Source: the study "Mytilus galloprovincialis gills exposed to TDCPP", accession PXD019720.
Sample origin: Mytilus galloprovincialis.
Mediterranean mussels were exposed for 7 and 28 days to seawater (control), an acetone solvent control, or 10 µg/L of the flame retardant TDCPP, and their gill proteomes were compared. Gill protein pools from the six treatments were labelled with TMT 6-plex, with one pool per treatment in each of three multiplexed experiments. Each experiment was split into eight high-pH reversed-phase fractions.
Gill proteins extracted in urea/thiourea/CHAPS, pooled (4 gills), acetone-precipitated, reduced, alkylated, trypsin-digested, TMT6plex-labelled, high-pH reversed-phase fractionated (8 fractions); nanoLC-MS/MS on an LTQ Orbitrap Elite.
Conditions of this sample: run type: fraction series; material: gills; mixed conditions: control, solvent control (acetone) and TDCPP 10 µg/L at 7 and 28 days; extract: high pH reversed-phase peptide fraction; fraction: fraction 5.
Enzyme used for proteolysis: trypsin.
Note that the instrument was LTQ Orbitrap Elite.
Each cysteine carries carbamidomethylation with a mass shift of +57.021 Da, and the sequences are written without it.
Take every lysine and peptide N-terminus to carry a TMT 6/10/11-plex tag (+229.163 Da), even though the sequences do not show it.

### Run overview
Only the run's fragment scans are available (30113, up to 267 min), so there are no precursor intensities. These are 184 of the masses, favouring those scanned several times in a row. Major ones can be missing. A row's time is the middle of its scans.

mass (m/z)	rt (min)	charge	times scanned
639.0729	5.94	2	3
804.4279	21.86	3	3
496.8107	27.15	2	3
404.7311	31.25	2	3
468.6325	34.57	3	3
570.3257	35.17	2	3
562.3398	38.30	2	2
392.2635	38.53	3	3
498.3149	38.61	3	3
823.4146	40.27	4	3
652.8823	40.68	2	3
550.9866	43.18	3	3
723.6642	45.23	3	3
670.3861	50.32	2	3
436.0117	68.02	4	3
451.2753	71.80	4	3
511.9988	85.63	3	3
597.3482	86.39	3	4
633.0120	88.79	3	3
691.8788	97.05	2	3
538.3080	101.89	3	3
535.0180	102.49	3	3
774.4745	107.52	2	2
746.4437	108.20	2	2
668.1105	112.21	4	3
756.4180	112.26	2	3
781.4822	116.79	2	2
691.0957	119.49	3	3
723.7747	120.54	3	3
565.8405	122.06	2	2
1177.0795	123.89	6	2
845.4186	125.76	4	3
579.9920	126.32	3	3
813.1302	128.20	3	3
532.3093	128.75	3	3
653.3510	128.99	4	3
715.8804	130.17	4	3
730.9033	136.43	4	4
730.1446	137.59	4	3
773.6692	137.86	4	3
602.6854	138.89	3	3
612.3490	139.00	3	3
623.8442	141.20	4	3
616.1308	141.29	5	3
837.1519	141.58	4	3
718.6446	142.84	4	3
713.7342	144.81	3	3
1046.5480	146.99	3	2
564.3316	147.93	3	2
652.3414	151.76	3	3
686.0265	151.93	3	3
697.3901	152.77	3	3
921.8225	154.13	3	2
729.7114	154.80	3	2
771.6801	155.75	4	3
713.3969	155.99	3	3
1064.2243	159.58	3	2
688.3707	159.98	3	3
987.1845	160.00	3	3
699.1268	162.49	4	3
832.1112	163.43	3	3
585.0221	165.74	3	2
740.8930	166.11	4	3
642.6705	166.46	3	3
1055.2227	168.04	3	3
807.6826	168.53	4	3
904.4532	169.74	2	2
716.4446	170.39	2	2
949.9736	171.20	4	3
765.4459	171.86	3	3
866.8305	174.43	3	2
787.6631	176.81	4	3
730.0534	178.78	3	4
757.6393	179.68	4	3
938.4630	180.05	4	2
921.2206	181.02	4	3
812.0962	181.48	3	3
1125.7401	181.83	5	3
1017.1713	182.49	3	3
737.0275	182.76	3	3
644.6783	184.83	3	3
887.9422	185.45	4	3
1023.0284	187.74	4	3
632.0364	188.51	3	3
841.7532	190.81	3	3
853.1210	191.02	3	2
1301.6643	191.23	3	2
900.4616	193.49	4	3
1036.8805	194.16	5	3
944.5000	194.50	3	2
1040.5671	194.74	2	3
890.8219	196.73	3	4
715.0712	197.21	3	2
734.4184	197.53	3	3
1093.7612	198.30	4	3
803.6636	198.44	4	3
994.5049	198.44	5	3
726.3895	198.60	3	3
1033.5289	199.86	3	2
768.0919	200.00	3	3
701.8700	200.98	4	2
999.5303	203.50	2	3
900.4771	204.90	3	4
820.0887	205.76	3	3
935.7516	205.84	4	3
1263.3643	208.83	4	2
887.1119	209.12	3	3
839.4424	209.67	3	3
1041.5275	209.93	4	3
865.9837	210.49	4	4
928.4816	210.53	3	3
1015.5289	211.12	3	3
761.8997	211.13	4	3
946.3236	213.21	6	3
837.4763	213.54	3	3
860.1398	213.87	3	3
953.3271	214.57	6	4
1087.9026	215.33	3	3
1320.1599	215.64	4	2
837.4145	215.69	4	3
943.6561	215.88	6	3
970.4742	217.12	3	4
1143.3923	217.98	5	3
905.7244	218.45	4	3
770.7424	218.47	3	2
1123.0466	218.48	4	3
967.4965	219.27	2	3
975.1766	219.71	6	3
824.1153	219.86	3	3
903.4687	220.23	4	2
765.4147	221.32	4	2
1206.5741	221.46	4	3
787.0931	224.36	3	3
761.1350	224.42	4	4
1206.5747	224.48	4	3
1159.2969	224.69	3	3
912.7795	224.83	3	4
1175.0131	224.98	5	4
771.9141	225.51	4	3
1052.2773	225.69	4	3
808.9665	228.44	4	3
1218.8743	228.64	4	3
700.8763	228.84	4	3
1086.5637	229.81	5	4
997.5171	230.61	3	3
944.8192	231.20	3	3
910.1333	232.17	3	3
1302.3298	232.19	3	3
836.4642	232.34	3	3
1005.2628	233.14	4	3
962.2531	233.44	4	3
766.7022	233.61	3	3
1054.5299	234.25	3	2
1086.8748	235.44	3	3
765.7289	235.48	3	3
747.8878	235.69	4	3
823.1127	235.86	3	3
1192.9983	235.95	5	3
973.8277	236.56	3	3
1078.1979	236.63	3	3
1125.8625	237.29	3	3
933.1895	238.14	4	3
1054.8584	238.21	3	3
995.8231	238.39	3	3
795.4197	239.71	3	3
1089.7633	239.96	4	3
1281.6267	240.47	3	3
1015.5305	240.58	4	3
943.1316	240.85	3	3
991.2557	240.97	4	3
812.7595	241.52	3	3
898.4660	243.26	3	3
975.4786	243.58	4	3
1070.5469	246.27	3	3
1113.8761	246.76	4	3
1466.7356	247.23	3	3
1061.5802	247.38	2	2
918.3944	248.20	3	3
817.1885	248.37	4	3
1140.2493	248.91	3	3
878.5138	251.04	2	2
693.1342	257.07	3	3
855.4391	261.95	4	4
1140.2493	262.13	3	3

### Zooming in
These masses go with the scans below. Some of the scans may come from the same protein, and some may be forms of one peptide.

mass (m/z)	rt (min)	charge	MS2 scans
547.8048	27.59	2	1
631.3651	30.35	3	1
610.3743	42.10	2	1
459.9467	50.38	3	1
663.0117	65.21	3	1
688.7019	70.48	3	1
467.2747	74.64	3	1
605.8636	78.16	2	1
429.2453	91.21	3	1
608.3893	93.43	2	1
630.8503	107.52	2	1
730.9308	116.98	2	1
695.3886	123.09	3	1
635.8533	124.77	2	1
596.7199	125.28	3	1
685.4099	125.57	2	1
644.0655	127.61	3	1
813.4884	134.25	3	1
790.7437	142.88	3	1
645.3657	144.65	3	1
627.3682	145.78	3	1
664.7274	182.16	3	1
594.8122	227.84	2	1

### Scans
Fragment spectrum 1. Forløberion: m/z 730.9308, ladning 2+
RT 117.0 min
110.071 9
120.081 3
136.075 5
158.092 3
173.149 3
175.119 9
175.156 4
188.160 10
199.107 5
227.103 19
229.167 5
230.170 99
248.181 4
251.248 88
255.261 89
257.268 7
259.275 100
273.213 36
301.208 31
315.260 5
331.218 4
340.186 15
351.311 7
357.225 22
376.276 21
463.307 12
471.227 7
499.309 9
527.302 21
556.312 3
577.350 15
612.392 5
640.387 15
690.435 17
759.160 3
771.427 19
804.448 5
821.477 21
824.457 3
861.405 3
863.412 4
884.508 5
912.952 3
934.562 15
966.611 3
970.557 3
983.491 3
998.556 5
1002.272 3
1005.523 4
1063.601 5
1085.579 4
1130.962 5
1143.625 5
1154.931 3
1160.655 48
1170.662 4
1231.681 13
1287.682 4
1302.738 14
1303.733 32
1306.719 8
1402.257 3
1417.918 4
Peptide call: APEIMLNSK - confident, 99%
Matched peaks: 230.17 intact tag, 273.21 a1, 301.21 b1, 340.19 int PEI, 376.28 y1, 463.31 y2, 471.23 int PEIM, 499.31 a3, 527.30 b3, 577.35 y3, 612.39 a4, 640.39 b4, 690.44 y4, 771.43 b5, 804.45 y5-NH3, 821.48 y5, 884.51 b6, 934.56 y6, 970.56 a7, 998.56 b7, 1063.60 y7, 1085.58 b8, 1143.63 y8-NH3, 1160.66 y8

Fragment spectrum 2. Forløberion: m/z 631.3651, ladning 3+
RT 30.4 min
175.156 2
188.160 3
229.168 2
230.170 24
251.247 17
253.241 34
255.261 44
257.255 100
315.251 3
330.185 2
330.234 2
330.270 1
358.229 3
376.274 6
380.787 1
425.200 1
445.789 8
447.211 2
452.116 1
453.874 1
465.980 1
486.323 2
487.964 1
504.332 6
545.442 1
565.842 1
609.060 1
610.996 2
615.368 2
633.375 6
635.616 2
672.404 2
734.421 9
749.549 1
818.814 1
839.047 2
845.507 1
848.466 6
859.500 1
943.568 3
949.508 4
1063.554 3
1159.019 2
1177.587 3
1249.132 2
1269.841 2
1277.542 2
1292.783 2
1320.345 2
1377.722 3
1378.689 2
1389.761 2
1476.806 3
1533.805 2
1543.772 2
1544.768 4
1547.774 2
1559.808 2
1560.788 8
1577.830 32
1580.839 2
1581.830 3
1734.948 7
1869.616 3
Peptide call: QKNNTNTEQK - fairly confident, 90%
Matched peaks: 230.17 intact tag, 330.23 a1, 358.23 b1, 376.27 y1, 486.32 y2-H2O, 504.33 y2, 615.37 y3-H2O, 633.38 y3, 734.42 y4, 848.47 y5, 943.57 b4, 949.51 y6, 1063.55 y7, 1177.59 y8

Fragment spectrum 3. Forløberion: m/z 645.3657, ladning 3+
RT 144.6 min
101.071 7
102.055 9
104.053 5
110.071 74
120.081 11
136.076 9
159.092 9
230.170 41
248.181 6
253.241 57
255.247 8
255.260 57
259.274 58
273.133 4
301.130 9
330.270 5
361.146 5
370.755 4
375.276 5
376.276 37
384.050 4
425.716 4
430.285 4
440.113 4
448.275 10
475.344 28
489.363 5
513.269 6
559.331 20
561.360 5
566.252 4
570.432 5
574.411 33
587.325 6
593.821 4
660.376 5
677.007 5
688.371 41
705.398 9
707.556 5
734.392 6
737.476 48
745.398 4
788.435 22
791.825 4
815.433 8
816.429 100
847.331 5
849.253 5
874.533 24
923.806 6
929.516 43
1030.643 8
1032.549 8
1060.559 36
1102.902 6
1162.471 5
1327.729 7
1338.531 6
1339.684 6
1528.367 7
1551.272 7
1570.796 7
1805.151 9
Peptide call: VTEEQIMHYVVK - confident, 99%
Matched peaks: 101.07 immonium Q, 102.06 immonium E, 104.05 immonium M, 110.07 immonium H, 136.08 immonium Y, 230.17 intact tag, 273.13 int HY-CO, 301.13 int HY, 376.28 y1, 430.29 b2, 475.34 y2, 559.33 b3, 574.41 y3, 660.38 a4, 688.37 b4, 737.48 y4, 788.44 a5, 816.43 b5, 874.53 y5, 929.52 b6, 1060.56 b7

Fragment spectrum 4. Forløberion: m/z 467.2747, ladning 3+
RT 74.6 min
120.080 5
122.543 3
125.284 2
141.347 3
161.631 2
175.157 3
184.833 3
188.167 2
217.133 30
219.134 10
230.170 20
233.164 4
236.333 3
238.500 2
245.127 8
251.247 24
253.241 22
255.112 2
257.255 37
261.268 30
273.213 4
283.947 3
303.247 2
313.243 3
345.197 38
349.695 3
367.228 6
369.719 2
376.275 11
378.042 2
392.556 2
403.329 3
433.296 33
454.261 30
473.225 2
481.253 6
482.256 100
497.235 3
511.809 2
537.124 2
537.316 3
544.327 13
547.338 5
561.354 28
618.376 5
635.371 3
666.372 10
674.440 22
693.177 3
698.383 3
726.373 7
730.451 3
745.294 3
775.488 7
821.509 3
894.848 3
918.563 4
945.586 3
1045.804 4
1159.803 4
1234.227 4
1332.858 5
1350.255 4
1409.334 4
Peptide call: DHPFLQGK - confident, 99%
Matched peaks: 120.08 immonium F, 217.13 int PF-CO, 230.17 intact tag, 245.13 int PF, 345.20 b1, 376.28 y1, 433.30 y2, 454.26 a2, 482.26 b2, 544.33 y3-NH3, 561.35 y3, 674.44 y4, 698.38 a4, 726.37 b4, 821.51 y5, 918.56 y6

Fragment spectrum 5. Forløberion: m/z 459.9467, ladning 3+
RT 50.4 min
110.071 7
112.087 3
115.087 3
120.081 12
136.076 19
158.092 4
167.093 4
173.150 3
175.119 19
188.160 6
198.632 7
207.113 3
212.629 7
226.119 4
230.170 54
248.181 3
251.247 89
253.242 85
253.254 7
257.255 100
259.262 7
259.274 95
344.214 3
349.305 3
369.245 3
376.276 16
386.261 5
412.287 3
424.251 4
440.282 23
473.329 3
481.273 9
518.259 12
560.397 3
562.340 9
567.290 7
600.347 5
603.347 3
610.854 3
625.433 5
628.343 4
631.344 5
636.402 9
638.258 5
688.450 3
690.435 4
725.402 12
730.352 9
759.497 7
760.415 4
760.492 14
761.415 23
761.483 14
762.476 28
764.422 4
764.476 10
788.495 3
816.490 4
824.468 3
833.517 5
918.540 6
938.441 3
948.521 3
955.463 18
Peptide call: RAPVYKGE - fairly confident, 90%
Matched peaks: 112.09 immonium R-NH3, 136.08 immonium Y, 230.17 intact tag, 440.28 b2-NH3, 562.34 y3, 636.40 b4-NH3, 725.40 y4, 788.50 a5, 816.49 b5, 824.47 y5

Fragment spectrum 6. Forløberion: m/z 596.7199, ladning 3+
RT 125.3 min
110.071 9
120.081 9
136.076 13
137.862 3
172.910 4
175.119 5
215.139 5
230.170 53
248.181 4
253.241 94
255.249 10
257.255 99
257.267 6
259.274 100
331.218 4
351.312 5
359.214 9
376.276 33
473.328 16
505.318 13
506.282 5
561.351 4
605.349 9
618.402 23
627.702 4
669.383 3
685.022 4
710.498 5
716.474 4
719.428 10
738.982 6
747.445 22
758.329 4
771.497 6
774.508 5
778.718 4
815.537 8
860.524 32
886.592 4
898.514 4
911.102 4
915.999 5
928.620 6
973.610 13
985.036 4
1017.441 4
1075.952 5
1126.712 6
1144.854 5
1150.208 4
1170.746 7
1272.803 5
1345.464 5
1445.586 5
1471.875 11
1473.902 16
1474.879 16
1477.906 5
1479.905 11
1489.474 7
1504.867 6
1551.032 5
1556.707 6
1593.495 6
Peptide call: EKVILELEK - confident, 99%
Matched peaks: 230.17 intact tag, 331.22 a1, 359.21 b1, 376.28 y1, 505.32 y2, 618.40 y3, 716.47 b2, 747.45 y4, 815.54 b3, 860.52 y5, 928.62 b4, 973.61 y6, 1170.75 b6

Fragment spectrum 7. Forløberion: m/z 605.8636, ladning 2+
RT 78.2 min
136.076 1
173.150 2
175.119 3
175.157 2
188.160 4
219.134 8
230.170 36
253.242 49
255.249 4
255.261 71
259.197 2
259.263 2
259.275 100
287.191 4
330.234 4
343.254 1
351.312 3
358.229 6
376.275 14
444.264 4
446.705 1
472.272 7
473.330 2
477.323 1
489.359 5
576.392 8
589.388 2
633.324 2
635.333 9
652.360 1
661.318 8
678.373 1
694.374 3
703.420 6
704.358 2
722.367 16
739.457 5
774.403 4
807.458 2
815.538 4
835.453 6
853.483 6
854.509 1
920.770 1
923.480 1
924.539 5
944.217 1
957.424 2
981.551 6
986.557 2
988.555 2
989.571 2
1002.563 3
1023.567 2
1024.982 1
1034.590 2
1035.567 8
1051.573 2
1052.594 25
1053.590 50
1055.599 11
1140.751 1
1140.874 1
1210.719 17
Peptide call: GANYSLK - confident, 99%
Matched peaks: 136.08 immonium Y, 230.17 intact tag, 259.20 a1, 287.19 b1, 330.23 a2, 358.23 b2, 376.28 y1, 472.27 b3, 489.36 y2, 576.39 y3, 635.33 b4, 694.37 a5, 704.36 b5-H2O, 722.37 b5, 739.46 y4, 807.46 a6, 835.45 b6, 924.54 y6, 1210.72 p

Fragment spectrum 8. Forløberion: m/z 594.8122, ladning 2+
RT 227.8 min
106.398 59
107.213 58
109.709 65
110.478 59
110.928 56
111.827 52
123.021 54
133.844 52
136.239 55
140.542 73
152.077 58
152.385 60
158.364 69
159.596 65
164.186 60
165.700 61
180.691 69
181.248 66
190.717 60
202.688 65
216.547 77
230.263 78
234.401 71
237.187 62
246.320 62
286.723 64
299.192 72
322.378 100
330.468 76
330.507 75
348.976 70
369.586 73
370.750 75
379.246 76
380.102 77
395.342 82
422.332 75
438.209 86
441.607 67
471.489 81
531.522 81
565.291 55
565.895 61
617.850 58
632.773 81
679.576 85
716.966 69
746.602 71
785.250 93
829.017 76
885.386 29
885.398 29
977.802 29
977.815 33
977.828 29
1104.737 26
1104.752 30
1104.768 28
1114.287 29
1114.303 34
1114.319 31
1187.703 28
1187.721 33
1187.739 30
Peptide call: none found

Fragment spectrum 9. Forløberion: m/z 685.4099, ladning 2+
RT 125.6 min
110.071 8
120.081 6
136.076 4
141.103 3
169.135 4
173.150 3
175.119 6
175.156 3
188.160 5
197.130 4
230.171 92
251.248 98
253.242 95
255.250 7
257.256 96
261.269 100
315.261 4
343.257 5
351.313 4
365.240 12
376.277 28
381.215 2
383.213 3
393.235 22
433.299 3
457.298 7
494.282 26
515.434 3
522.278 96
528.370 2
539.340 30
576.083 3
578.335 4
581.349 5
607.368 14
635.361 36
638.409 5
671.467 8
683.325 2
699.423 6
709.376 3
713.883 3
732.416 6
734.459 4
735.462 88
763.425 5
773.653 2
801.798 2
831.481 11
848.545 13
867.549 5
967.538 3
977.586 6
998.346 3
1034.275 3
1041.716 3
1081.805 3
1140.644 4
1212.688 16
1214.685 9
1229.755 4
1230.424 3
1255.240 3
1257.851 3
Peptide call: YEIPVYK - fairly confident, 90%
Matched peaks: 136.08 immonium Y, 230.17 intact tag, 365.24 a1, 376.28 y1, 393.24 b1, 494.28 a2, 522.28 b2, 539.34 y2, 607.37 a3, 635.36 b3, 638.41 y3, 732.42 b4, 735.46 y4, 831.48 b5, 848.55 y5, 977.59 y6

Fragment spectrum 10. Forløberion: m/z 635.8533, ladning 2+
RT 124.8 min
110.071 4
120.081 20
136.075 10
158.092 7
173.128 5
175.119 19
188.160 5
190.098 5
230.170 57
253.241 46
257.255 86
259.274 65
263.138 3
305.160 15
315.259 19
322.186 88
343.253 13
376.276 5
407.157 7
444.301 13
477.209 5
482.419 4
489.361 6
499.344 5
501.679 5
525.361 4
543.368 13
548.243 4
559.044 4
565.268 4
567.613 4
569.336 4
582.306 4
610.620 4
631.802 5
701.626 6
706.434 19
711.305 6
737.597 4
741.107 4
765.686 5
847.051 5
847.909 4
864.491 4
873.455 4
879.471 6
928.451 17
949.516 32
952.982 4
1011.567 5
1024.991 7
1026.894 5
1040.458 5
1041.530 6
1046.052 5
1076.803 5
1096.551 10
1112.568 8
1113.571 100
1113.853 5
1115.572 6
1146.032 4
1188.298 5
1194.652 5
Peptide call: ITVYAGDFR - confident, 99%
Matched peaks: 120.08 immonium F, 136.08 immonium Y, 158.09 y1-NH3, 175.12 y1, 230.17 intact tag, 305.16 y2-NH3, 315.26 a1, 322.19 y2, 343.25 b1, 407.16 int YAGD, 444.30 b2, 477.21 y4-NH3, 525.36 b3-H2O, 543.37 b3, 548.24 y5-NH3, 565.27 y5, 706.43 b4, 711.31 y6-NH3, 928.45 y8, 949.52 b7

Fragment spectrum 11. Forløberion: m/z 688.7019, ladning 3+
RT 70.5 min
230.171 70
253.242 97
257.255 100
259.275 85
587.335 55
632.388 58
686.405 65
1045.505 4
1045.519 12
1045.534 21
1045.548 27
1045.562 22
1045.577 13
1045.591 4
Peptide call: QTQVSGTNMQQAANK - fairly confident, 90%
Matched peaks: 230.17 intact tag, 587.34 b3, 632.39 y4, 686.41 b4, 1045.55 b8

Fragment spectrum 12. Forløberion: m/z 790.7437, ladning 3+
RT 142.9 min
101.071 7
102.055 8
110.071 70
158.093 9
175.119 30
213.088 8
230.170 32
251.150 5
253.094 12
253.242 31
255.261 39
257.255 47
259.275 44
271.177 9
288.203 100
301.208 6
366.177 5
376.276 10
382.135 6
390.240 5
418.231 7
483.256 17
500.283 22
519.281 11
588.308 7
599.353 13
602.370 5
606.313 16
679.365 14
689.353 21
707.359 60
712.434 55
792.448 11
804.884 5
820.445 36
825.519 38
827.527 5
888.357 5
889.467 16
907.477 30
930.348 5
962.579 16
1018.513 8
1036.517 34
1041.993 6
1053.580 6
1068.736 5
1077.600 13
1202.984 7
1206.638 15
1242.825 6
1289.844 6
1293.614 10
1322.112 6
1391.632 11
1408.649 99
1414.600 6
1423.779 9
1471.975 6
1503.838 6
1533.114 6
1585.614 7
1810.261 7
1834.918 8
Peptide call: GMTSTLSEQEDHILVPDLR - confident, 99%
Matched peaks: 101.07 immonium Q, 102.06 immonium E, 110.07 immonium H, 158.09 y1-NH3, 175.12 y1, 213.09 int PD, 230.17 intact tag, 251.15 int HI, 253.09 int DH, 271.18 y2-NH3, 288.20 y2, 366.18 int DHI, 382.14 int EDH, 390.24 a2, 418.23 b2, 483.26 y4-NH3, 500.28 y4, 519.28 b3, 599.35 y5, 606.31 b4, 679.37 a5, 689.35 b5-H2O, 707.36 b5, 712.43 y6, 792.45 a6, 820.45 b6, 825.52 y7, 889.47 b7-H2O, 907.48 b7, 962.58 y8, 1018.51 b8-H2O, 1036.52 b8, 1077.60 y9, 1206.64 y10, 1293.61 b10, 1391.63 b11-NH3, 1408.65 b11, 1834.92 y16-NH3

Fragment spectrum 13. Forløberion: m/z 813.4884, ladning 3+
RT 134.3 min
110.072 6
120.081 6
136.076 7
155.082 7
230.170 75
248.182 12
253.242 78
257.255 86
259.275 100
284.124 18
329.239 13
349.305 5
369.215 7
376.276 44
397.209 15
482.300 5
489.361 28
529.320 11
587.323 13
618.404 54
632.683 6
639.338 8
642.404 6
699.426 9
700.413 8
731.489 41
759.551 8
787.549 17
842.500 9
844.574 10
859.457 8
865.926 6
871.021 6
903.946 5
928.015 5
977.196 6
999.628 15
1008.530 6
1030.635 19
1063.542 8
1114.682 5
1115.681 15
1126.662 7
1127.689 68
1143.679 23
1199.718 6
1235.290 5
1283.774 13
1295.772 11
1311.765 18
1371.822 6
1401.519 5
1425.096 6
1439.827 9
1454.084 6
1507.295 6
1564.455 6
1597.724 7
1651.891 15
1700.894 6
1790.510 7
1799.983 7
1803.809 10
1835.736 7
Peptide call: VTKPDGSPAPGELIEIK - confident, 99%
Matched peaks: 230.17 intact tag, 284.12 int PGE, 329.24 b1, 376.28 y1, 397.21 int PGEL, 489.36 y2, 618.40 y3, 639.34 int PGELIE, 731.49 y4, 759.55 a3, 787.55 b3, 844.57 y5, 999.63 b5, 1030.64 y7, 1115.68 a7, 1126.66 b7-NH3, 1127.69 y8, 1143.68 b7, 1283.77 a9, 1295.77 y10, 1311.77 b9, 1439.83 y12

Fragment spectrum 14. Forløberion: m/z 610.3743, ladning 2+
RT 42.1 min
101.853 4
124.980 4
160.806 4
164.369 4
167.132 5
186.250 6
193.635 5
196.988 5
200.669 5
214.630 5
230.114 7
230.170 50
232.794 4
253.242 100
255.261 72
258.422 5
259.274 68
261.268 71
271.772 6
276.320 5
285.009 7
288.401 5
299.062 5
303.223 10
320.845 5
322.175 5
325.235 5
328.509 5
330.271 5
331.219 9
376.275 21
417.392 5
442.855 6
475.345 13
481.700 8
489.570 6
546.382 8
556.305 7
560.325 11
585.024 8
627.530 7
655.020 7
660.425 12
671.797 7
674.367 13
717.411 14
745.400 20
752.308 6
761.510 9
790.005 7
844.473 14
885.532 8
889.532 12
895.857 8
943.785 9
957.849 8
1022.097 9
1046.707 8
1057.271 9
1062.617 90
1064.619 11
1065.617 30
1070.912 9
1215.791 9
Peptide call: TTQNAVK - confident, 98%
Matched peaks: 230.17 intact tag, 303.22 a1, 331.22 b1, 376.28 y1, 475.35 y2, 546.38 y3, 560.33 b3, 660.43 y4, 674.37 b4, 717.41 a5, 745.40 b5, 844.47 b6, 889.53 y6

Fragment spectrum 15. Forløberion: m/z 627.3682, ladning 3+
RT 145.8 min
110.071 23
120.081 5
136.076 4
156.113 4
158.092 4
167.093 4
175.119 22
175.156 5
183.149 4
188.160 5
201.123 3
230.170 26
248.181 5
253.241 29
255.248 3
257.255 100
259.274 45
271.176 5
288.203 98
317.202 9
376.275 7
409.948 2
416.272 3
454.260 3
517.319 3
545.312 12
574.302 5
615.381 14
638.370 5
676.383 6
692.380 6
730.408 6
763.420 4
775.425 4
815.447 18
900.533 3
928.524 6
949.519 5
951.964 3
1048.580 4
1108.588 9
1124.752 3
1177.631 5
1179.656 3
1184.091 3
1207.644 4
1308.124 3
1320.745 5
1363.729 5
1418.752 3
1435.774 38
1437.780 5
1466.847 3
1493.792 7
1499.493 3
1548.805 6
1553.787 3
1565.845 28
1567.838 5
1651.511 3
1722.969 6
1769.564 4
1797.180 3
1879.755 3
Peptide call: SVEFTKDVLDLR - confident, 99%
Matched peaks: 120.08 immonium F, 158.09 y1-NH3, 175.12 y1, 230.17 intact tag, 271.18 y2-NH3, 288.20 y2, 317.20 b1, 416.27 b2, 517.32 a3, 545.31 b3, 615.38 y5, 692.38 b4, 730.41 y6, 775.43 b5-H2O

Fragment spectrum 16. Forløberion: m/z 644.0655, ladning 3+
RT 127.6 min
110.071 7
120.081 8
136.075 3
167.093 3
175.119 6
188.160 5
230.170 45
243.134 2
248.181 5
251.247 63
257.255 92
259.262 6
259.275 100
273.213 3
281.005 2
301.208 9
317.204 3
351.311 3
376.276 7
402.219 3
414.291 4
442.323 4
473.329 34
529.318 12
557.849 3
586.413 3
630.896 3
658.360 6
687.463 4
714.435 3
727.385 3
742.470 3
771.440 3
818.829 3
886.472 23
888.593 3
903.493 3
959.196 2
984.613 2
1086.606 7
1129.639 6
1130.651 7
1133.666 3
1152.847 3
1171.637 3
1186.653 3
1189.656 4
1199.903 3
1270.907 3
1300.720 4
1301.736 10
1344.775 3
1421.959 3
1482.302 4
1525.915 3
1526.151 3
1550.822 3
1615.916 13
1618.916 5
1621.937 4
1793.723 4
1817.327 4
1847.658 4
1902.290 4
Peptide call: ALDELDKTIPK - confident, 99%
Matched peaks: 230.17 intact tag, 273.21 a1, 301.21 b1, 376.28 y1, 414.29 b2, 473.33 y2, 529.32 b3, 586.41 y3, 658.36 b4, 687.46 y4, 771.44 b5, 886.47 b6, 1344.78 b8

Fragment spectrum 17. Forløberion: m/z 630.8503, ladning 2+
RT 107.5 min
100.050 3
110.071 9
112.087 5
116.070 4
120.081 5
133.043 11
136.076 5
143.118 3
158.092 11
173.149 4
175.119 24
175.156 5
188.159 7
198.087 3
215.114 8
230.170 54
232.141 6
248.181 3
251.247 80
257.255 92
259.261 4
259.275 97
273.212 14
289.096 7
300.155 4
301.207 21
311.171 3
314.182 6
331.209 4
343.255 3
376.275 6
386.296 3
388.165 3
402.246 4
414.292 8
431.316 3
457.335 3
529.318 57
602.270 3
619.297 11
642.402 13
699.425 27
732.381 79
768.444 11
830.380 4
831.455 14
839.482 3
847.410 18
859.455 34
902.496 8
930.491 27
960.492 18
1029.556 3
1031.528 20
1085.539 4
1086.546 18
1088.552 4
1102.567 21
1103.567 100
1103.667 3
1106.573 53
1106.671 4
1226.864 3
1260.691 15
Peptide call: ALDIGCAVGR - confident, 99%
Matched peaks: 112.09 immonium R-NH3, 133.04 immonium C(cam), 158.09 y1-NH3, 175.12 y1, 215.11 y2-NH3, 230.17 intact tag, 232.14 y2, 273.21 a1, 289.10 int GCA, 301.21 b1, 314.18 y3-NH3, 331.21 y3, 386.30 a2, 388.17 int GCAV, 402.25 y4, 414.29 b2, 529.32 b3, 602.27 y6-NH3, 619.30 y6, 642.40 b4, 699.43 b5, 732.38 y7, 830.38 y8-NH3, 831.46 a6, 847.41 y8, 859.46 b6, 902.50 a7, 930.49 b7, 960.49 y9, 1029.56 b8, 1260.69 p

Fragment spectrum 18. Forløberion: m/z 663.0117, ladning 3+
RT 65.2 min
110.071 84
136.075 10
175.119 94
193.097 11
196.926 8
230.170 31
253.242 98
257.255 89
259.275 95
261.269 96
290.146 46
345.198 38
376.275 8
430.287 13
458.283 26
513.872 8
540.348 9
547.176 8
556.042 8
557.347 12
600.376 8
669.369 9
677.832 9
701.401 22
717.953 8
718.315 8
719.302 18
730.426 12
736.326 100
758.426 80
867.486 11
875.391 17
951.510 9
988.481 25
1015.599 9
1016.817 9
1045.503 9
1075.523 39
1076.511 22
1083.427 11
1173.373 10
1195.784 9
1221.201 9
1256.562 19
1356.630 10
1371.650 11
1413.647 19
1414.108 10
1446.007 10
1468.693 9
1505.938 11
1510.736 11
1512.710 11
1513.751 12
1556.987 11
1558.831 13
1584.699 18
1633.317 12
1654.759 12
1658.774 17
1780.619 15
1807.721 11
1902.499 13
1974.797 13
Peptide call: DIVGSGHSIRPGYEDR - confident, 99%
Matched peaks: 110.07 immonium H, 136.08 immonium Y, 175.12 y1, 230.17 intact tag, 290.15 y2, 345.20 b1, 430.29 a2, 458.28 b2, 557.35 b3, 701.40 b5, 718.32 y6-H2O, 719.30 y6-NH3, 730.43 a6, 736.33 y6, 758.43 b6, 988.48 y8-NH3, 1075.52 y9-NH3, 1356.63 y12-NH3, 1413.65 y13-NH3, 1512.71 y14-NH3

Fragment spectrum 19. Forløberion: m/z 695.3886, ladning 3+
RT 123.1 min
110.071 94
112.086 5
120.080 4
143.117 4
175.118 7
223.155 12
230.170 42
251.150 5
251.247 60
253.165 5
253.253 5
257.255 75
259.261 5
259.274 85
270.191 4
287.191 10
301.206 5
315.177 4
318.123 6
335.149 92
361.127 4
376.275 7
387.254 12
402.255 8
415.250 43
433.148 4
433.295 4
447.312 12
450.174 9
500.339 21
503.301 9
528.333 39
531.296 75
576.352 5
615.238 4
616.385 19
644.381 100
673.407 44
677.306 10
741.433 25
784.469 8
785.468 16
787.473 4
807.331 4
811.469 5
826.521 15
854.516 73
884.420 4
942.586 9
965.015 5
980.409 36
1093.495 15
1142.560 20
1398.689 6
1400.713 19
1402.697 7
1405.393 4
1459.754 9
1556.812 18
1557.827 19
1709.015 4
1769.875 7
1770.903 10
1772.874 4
Peptide call: GQIPWSEDLRPEAK - confident, 99%
Matched peaks: 112.09 immonium R-NH3, 230.17 intact tag, 287.19 b1, 376.28 y1, 387.25 a2, 415.25 b2, 447.31 y2, 500.34 a3, 528.33 b3, 576.35 y3, 673.41 y4, 811.47 b5, 942.59 y6, 1142.56 b8, 1459.75 y10, 1556.81 y11, 1557.83 y11 M+1

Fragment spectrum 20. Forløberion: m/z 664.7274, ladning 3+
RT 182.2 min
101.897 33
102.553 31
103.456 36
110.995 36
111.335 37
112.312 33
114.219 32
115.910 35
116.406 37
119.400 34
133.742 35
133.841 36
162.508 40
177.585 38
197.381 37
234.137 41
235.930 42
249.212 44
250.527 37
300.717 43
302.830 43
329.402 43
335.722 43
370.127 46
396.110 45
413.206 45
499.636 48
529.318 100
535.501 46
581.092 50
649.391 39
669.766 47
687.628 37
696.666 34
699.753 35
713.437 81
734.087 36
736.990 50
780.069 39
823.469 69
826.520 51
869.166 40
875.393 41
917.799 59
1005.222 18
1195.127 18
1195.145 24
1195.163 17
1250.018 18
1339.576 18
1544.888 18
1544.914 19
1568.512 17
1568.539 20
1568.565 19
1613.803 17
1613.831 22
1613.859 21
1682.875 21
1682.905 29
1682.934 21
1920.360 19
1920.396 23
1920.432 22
Peptide call: AVELALEITPNGPVALR - fairly confident, 90%
Matched peaks: 529.32 b3, 713.44 b5, 823.47 y8, 826.52 b6

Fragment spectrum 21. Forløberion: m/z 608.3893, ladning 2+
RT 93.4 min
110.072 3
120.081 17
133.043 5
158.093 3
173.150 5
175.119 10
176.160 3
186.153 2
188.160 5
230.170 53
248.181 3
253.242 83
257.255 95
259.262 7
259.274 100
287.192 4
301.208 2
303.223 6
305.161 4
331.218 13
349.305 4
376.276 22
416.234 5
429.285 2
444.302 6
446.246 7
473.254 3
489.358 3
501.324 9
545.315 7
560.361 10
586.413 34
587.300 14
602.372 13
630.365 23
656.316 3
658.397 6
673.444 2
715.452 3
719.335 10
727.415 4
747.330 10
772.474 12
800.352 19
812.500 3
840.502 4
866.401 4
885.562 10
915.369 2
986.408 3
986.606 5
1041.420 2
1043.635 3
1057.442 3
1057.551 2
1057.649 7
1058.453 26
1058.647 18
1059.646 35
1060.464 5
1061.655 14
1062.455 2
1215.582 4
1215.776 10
Peptide call: TLGEPIK - fairly confident, 90%
Matched peaks: 230.17 intact tag, 303.22 a1, 331.22 b1, 376.28 y1, 444.30 b2, 489.36 y2, 501.32 b3, 586.41 y3, 602.37 a4, 630.37 b4, 715.45 y4, 727.42 b5, 772.47 y5, 840.50 b6, 885.56 y6, 1215.78 p

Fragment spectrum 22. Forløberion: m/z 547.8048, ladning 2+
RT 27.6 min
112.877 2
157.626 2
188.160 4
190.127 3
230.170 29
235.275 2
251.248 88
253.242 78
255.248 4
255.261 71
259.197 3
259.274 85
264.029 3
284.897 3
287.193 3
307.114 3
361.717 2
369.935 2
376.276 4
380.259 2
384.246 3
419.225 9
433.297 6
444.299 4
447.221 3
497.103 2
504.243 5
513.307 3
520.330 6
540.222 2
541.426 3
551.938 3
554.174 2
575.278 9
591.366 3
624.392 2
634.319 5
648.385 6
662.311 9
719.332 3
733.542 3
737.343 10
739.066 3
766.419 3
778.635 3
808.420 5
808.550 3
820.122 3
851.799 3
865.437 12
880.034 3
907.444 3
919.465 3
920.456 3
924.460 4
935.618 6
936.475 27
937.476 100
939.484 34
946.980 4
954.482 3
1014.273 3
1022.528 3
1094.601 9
Peptide call: GCGASGK - fairly confident, 90%
Matched peaks: 230.17 intact tag, 259.20 a1, 287.19 b1, 376.28 y1, 419.23 a2, 433.30 y2, 447.22 b2, 504.24 b3, 520.33 y3, 575.28 b4, 591.37 y4, 634.32 a5, 648.39 y5, 662.31 b5, 719.33 b6, 808.42 y6, 1094.60 p

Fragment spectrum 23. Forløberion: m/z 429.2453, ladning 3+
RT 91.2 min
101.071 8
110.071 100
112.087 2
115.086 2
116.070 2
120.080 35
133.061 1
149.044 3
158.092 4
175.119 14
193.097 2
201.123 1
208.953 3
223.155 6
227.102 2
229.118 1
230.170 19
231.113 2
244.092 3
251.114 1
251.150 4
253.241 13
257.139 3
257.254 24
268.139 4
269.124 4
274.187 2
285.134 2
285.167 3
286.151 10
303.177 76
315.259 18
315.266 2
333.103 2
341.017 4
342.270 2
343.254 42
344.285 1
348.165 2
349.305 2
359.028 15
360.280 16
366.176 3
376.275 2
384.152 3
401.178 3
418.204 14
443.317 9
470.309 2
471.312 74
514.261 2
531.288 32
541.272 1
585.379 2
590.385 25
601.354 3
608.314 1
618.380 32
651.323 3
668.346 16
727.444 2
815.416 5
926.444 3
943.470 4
Peptide call: IQFHLDQR - confident, 99%
Matched peaks: 101.07 immonium Q, 110.07 immonium H, 112.09 immonium R-NH3, 120.08 immonium F, 158.09 y1-NH3, 175.12 y1, 201.12 int LD-CO, 223.16 int HL-CO, 229.12 int LD, 230.17 intact tag, 244.09 int DQ, 251.15 int HL, 257.14 y4-H2O^2, 285.13 int FH, 285.17 y2-H2O, 286.15 y2-NH3, 303.18 y2, 315.26 a1, 343.25 b1, 366.18 int HLD, 401.18 y3-NH3, 418.20 y3, 443.32 a2, 471.31 b2, 514.26 y4-NH3, 531.29 y4, 590.39 a3, 601.35 b3-NH3, 618.38 b3, 651.32 y5-NH3, 668.35 y5, 815.42 y6, 926.44 y7-NH3, 943.47 y7

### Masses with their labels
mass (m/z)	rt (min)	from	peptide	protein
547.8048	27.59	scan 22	GCGASGK	Dynein axonemal heavy chain 7 (A0A8B6FCI2)
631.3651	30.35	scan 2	QKNNTNTEQK	Beta/gamma crystallin 'Greek key' domain-containing protein (A0A8B6BM26)
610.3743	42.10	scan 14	TTQNAVK	Dynein axonemal heavy chain 7 (A0A8B6FCI2)
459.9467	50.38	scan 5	RAPVYKGE	Methylglutaconyl-CoA hydratase (A0A8B6DNE4)
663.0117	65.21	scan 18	DIVGSGHSIRPGYEDR	non-specific serine/threonine protein kinase (A0A8B6EE61)
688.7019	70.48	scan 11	QTQVSGTNMQQAANK	Rho GTPase-activating protein 17/44 (A0A8B6CSD0)
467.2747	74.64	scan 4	DHPFLQGK	NAD(P)H oxidase (H2O2-forming) (A0A8B6GX76)
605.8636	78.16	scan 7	GANYSLK	a variant or close relative of Fibrinogen-related protein (E5KXF1)
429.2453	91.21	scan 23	IQFHLDQR	Beta/gamma crystallin 'Greek key' domain-containing protein (A0A8B6BM26)
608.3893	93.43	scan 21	TLGEPIK	Dynein axonemal heavy chain 7 (A0A8B6FCI2)
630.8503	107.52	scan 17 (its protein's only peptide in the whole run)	ALDIGCAVGR	Methyltransferase type 11 domain-containing protein (A0A8B6H7Z8) (rests on one peptide)
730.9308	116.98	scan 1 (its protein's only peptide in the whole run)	APEIMLNSK	Mitogen-activated protein kinase (A0A8B6BY54) (rests on one peptide)
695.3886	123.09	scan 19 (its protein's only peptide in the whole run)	GQIPWSEDLRPEAK	3-phosphoinositide-dependent protein kinase 1 (A0A8B6HLU0) (rests on one peptide)
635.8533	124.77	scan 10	ITVYAGDFR	Beta/gamma crystallin 'Greek key' domain-containing protein (A0A8B6BM26)
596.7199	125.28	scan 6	EKVILELEK	Dynein axonemal heavy chain 7 (A0A8B6FCI2)
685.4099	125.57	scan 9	YEIPVYK	Dynein axonemal heavy chain 7 (A0A8B6FCI2)
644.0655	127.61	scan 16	ALDELDKTIPK	Rho GTPase-activating protein 17/44 (A0A8B6CSD0)
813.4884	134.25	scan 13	VTKPDGSPAPGELIEIK	Uncharacterized protein (A0A8B6BNE8)
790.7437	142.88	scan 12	GMTSTLSEQEDHILVPDLR	NAD(P)H oxidase (H2O2-forming) (A0A8B6GX76)
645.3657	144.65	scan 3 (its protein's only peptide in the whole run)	VTEEQIMHYVVK	Bag6 BAG-similar domain-containing protein (A0A8B6BRW4) (rests on one peptide)
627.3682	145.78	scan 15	SVEFTKDVLDLR	Beta/gamma crystallin 'Greek key' domain-containing protein (A0A8B6BM26)
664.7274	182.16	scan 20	AVELALEITPNGPVALR	Methylglutaconyl-CoA hydratase (A0A8B6DNE4)
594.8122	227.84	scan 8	no label	-

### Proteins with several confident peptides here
- Scans 2, 10, 15 and 23: 4 peptides of Beta/gamma crystallin 'Greek key' domain-containing protein (MGAL_10B016810, A0A8B6BM26). These scans cover residues 111-119, 122-133, 205-212 and 226-235 of its 372 residues.
- Scans 4 and 12: 2 peptides of NAD(P)H oxidase (H2O2-forming) (MGAL_10B090349, A0A8B6GX76). These scans cover residues 127-134 and 416-434 of its 1571 residues.
- Scans 5 and 20: 2 peptides of Methylglutaconyl-CoA hydratase (MGAL_10B074848, A0A8B6DNE4). These scans cover residues 235-251 and 296-303 of its 303 residues.
- Scans 6, 9, 14, 21 and 22: 5 peptides of Dynein axonemal heavy chain 7 (MGAL_10B016039, A0A8B6FCI2). These scans cover residues 637-645, 2205-2211, 2368-2374, 2933-2939 and 3955-3961 of its 4006 residues.
- Scans 11 and 16: 2 peptides of Rho GTPase-activating protein 17/44 (MGAL_10B048851, A0A8B6CSD0). These scans cover residues 167-181 and 235-245 of its 385 residues.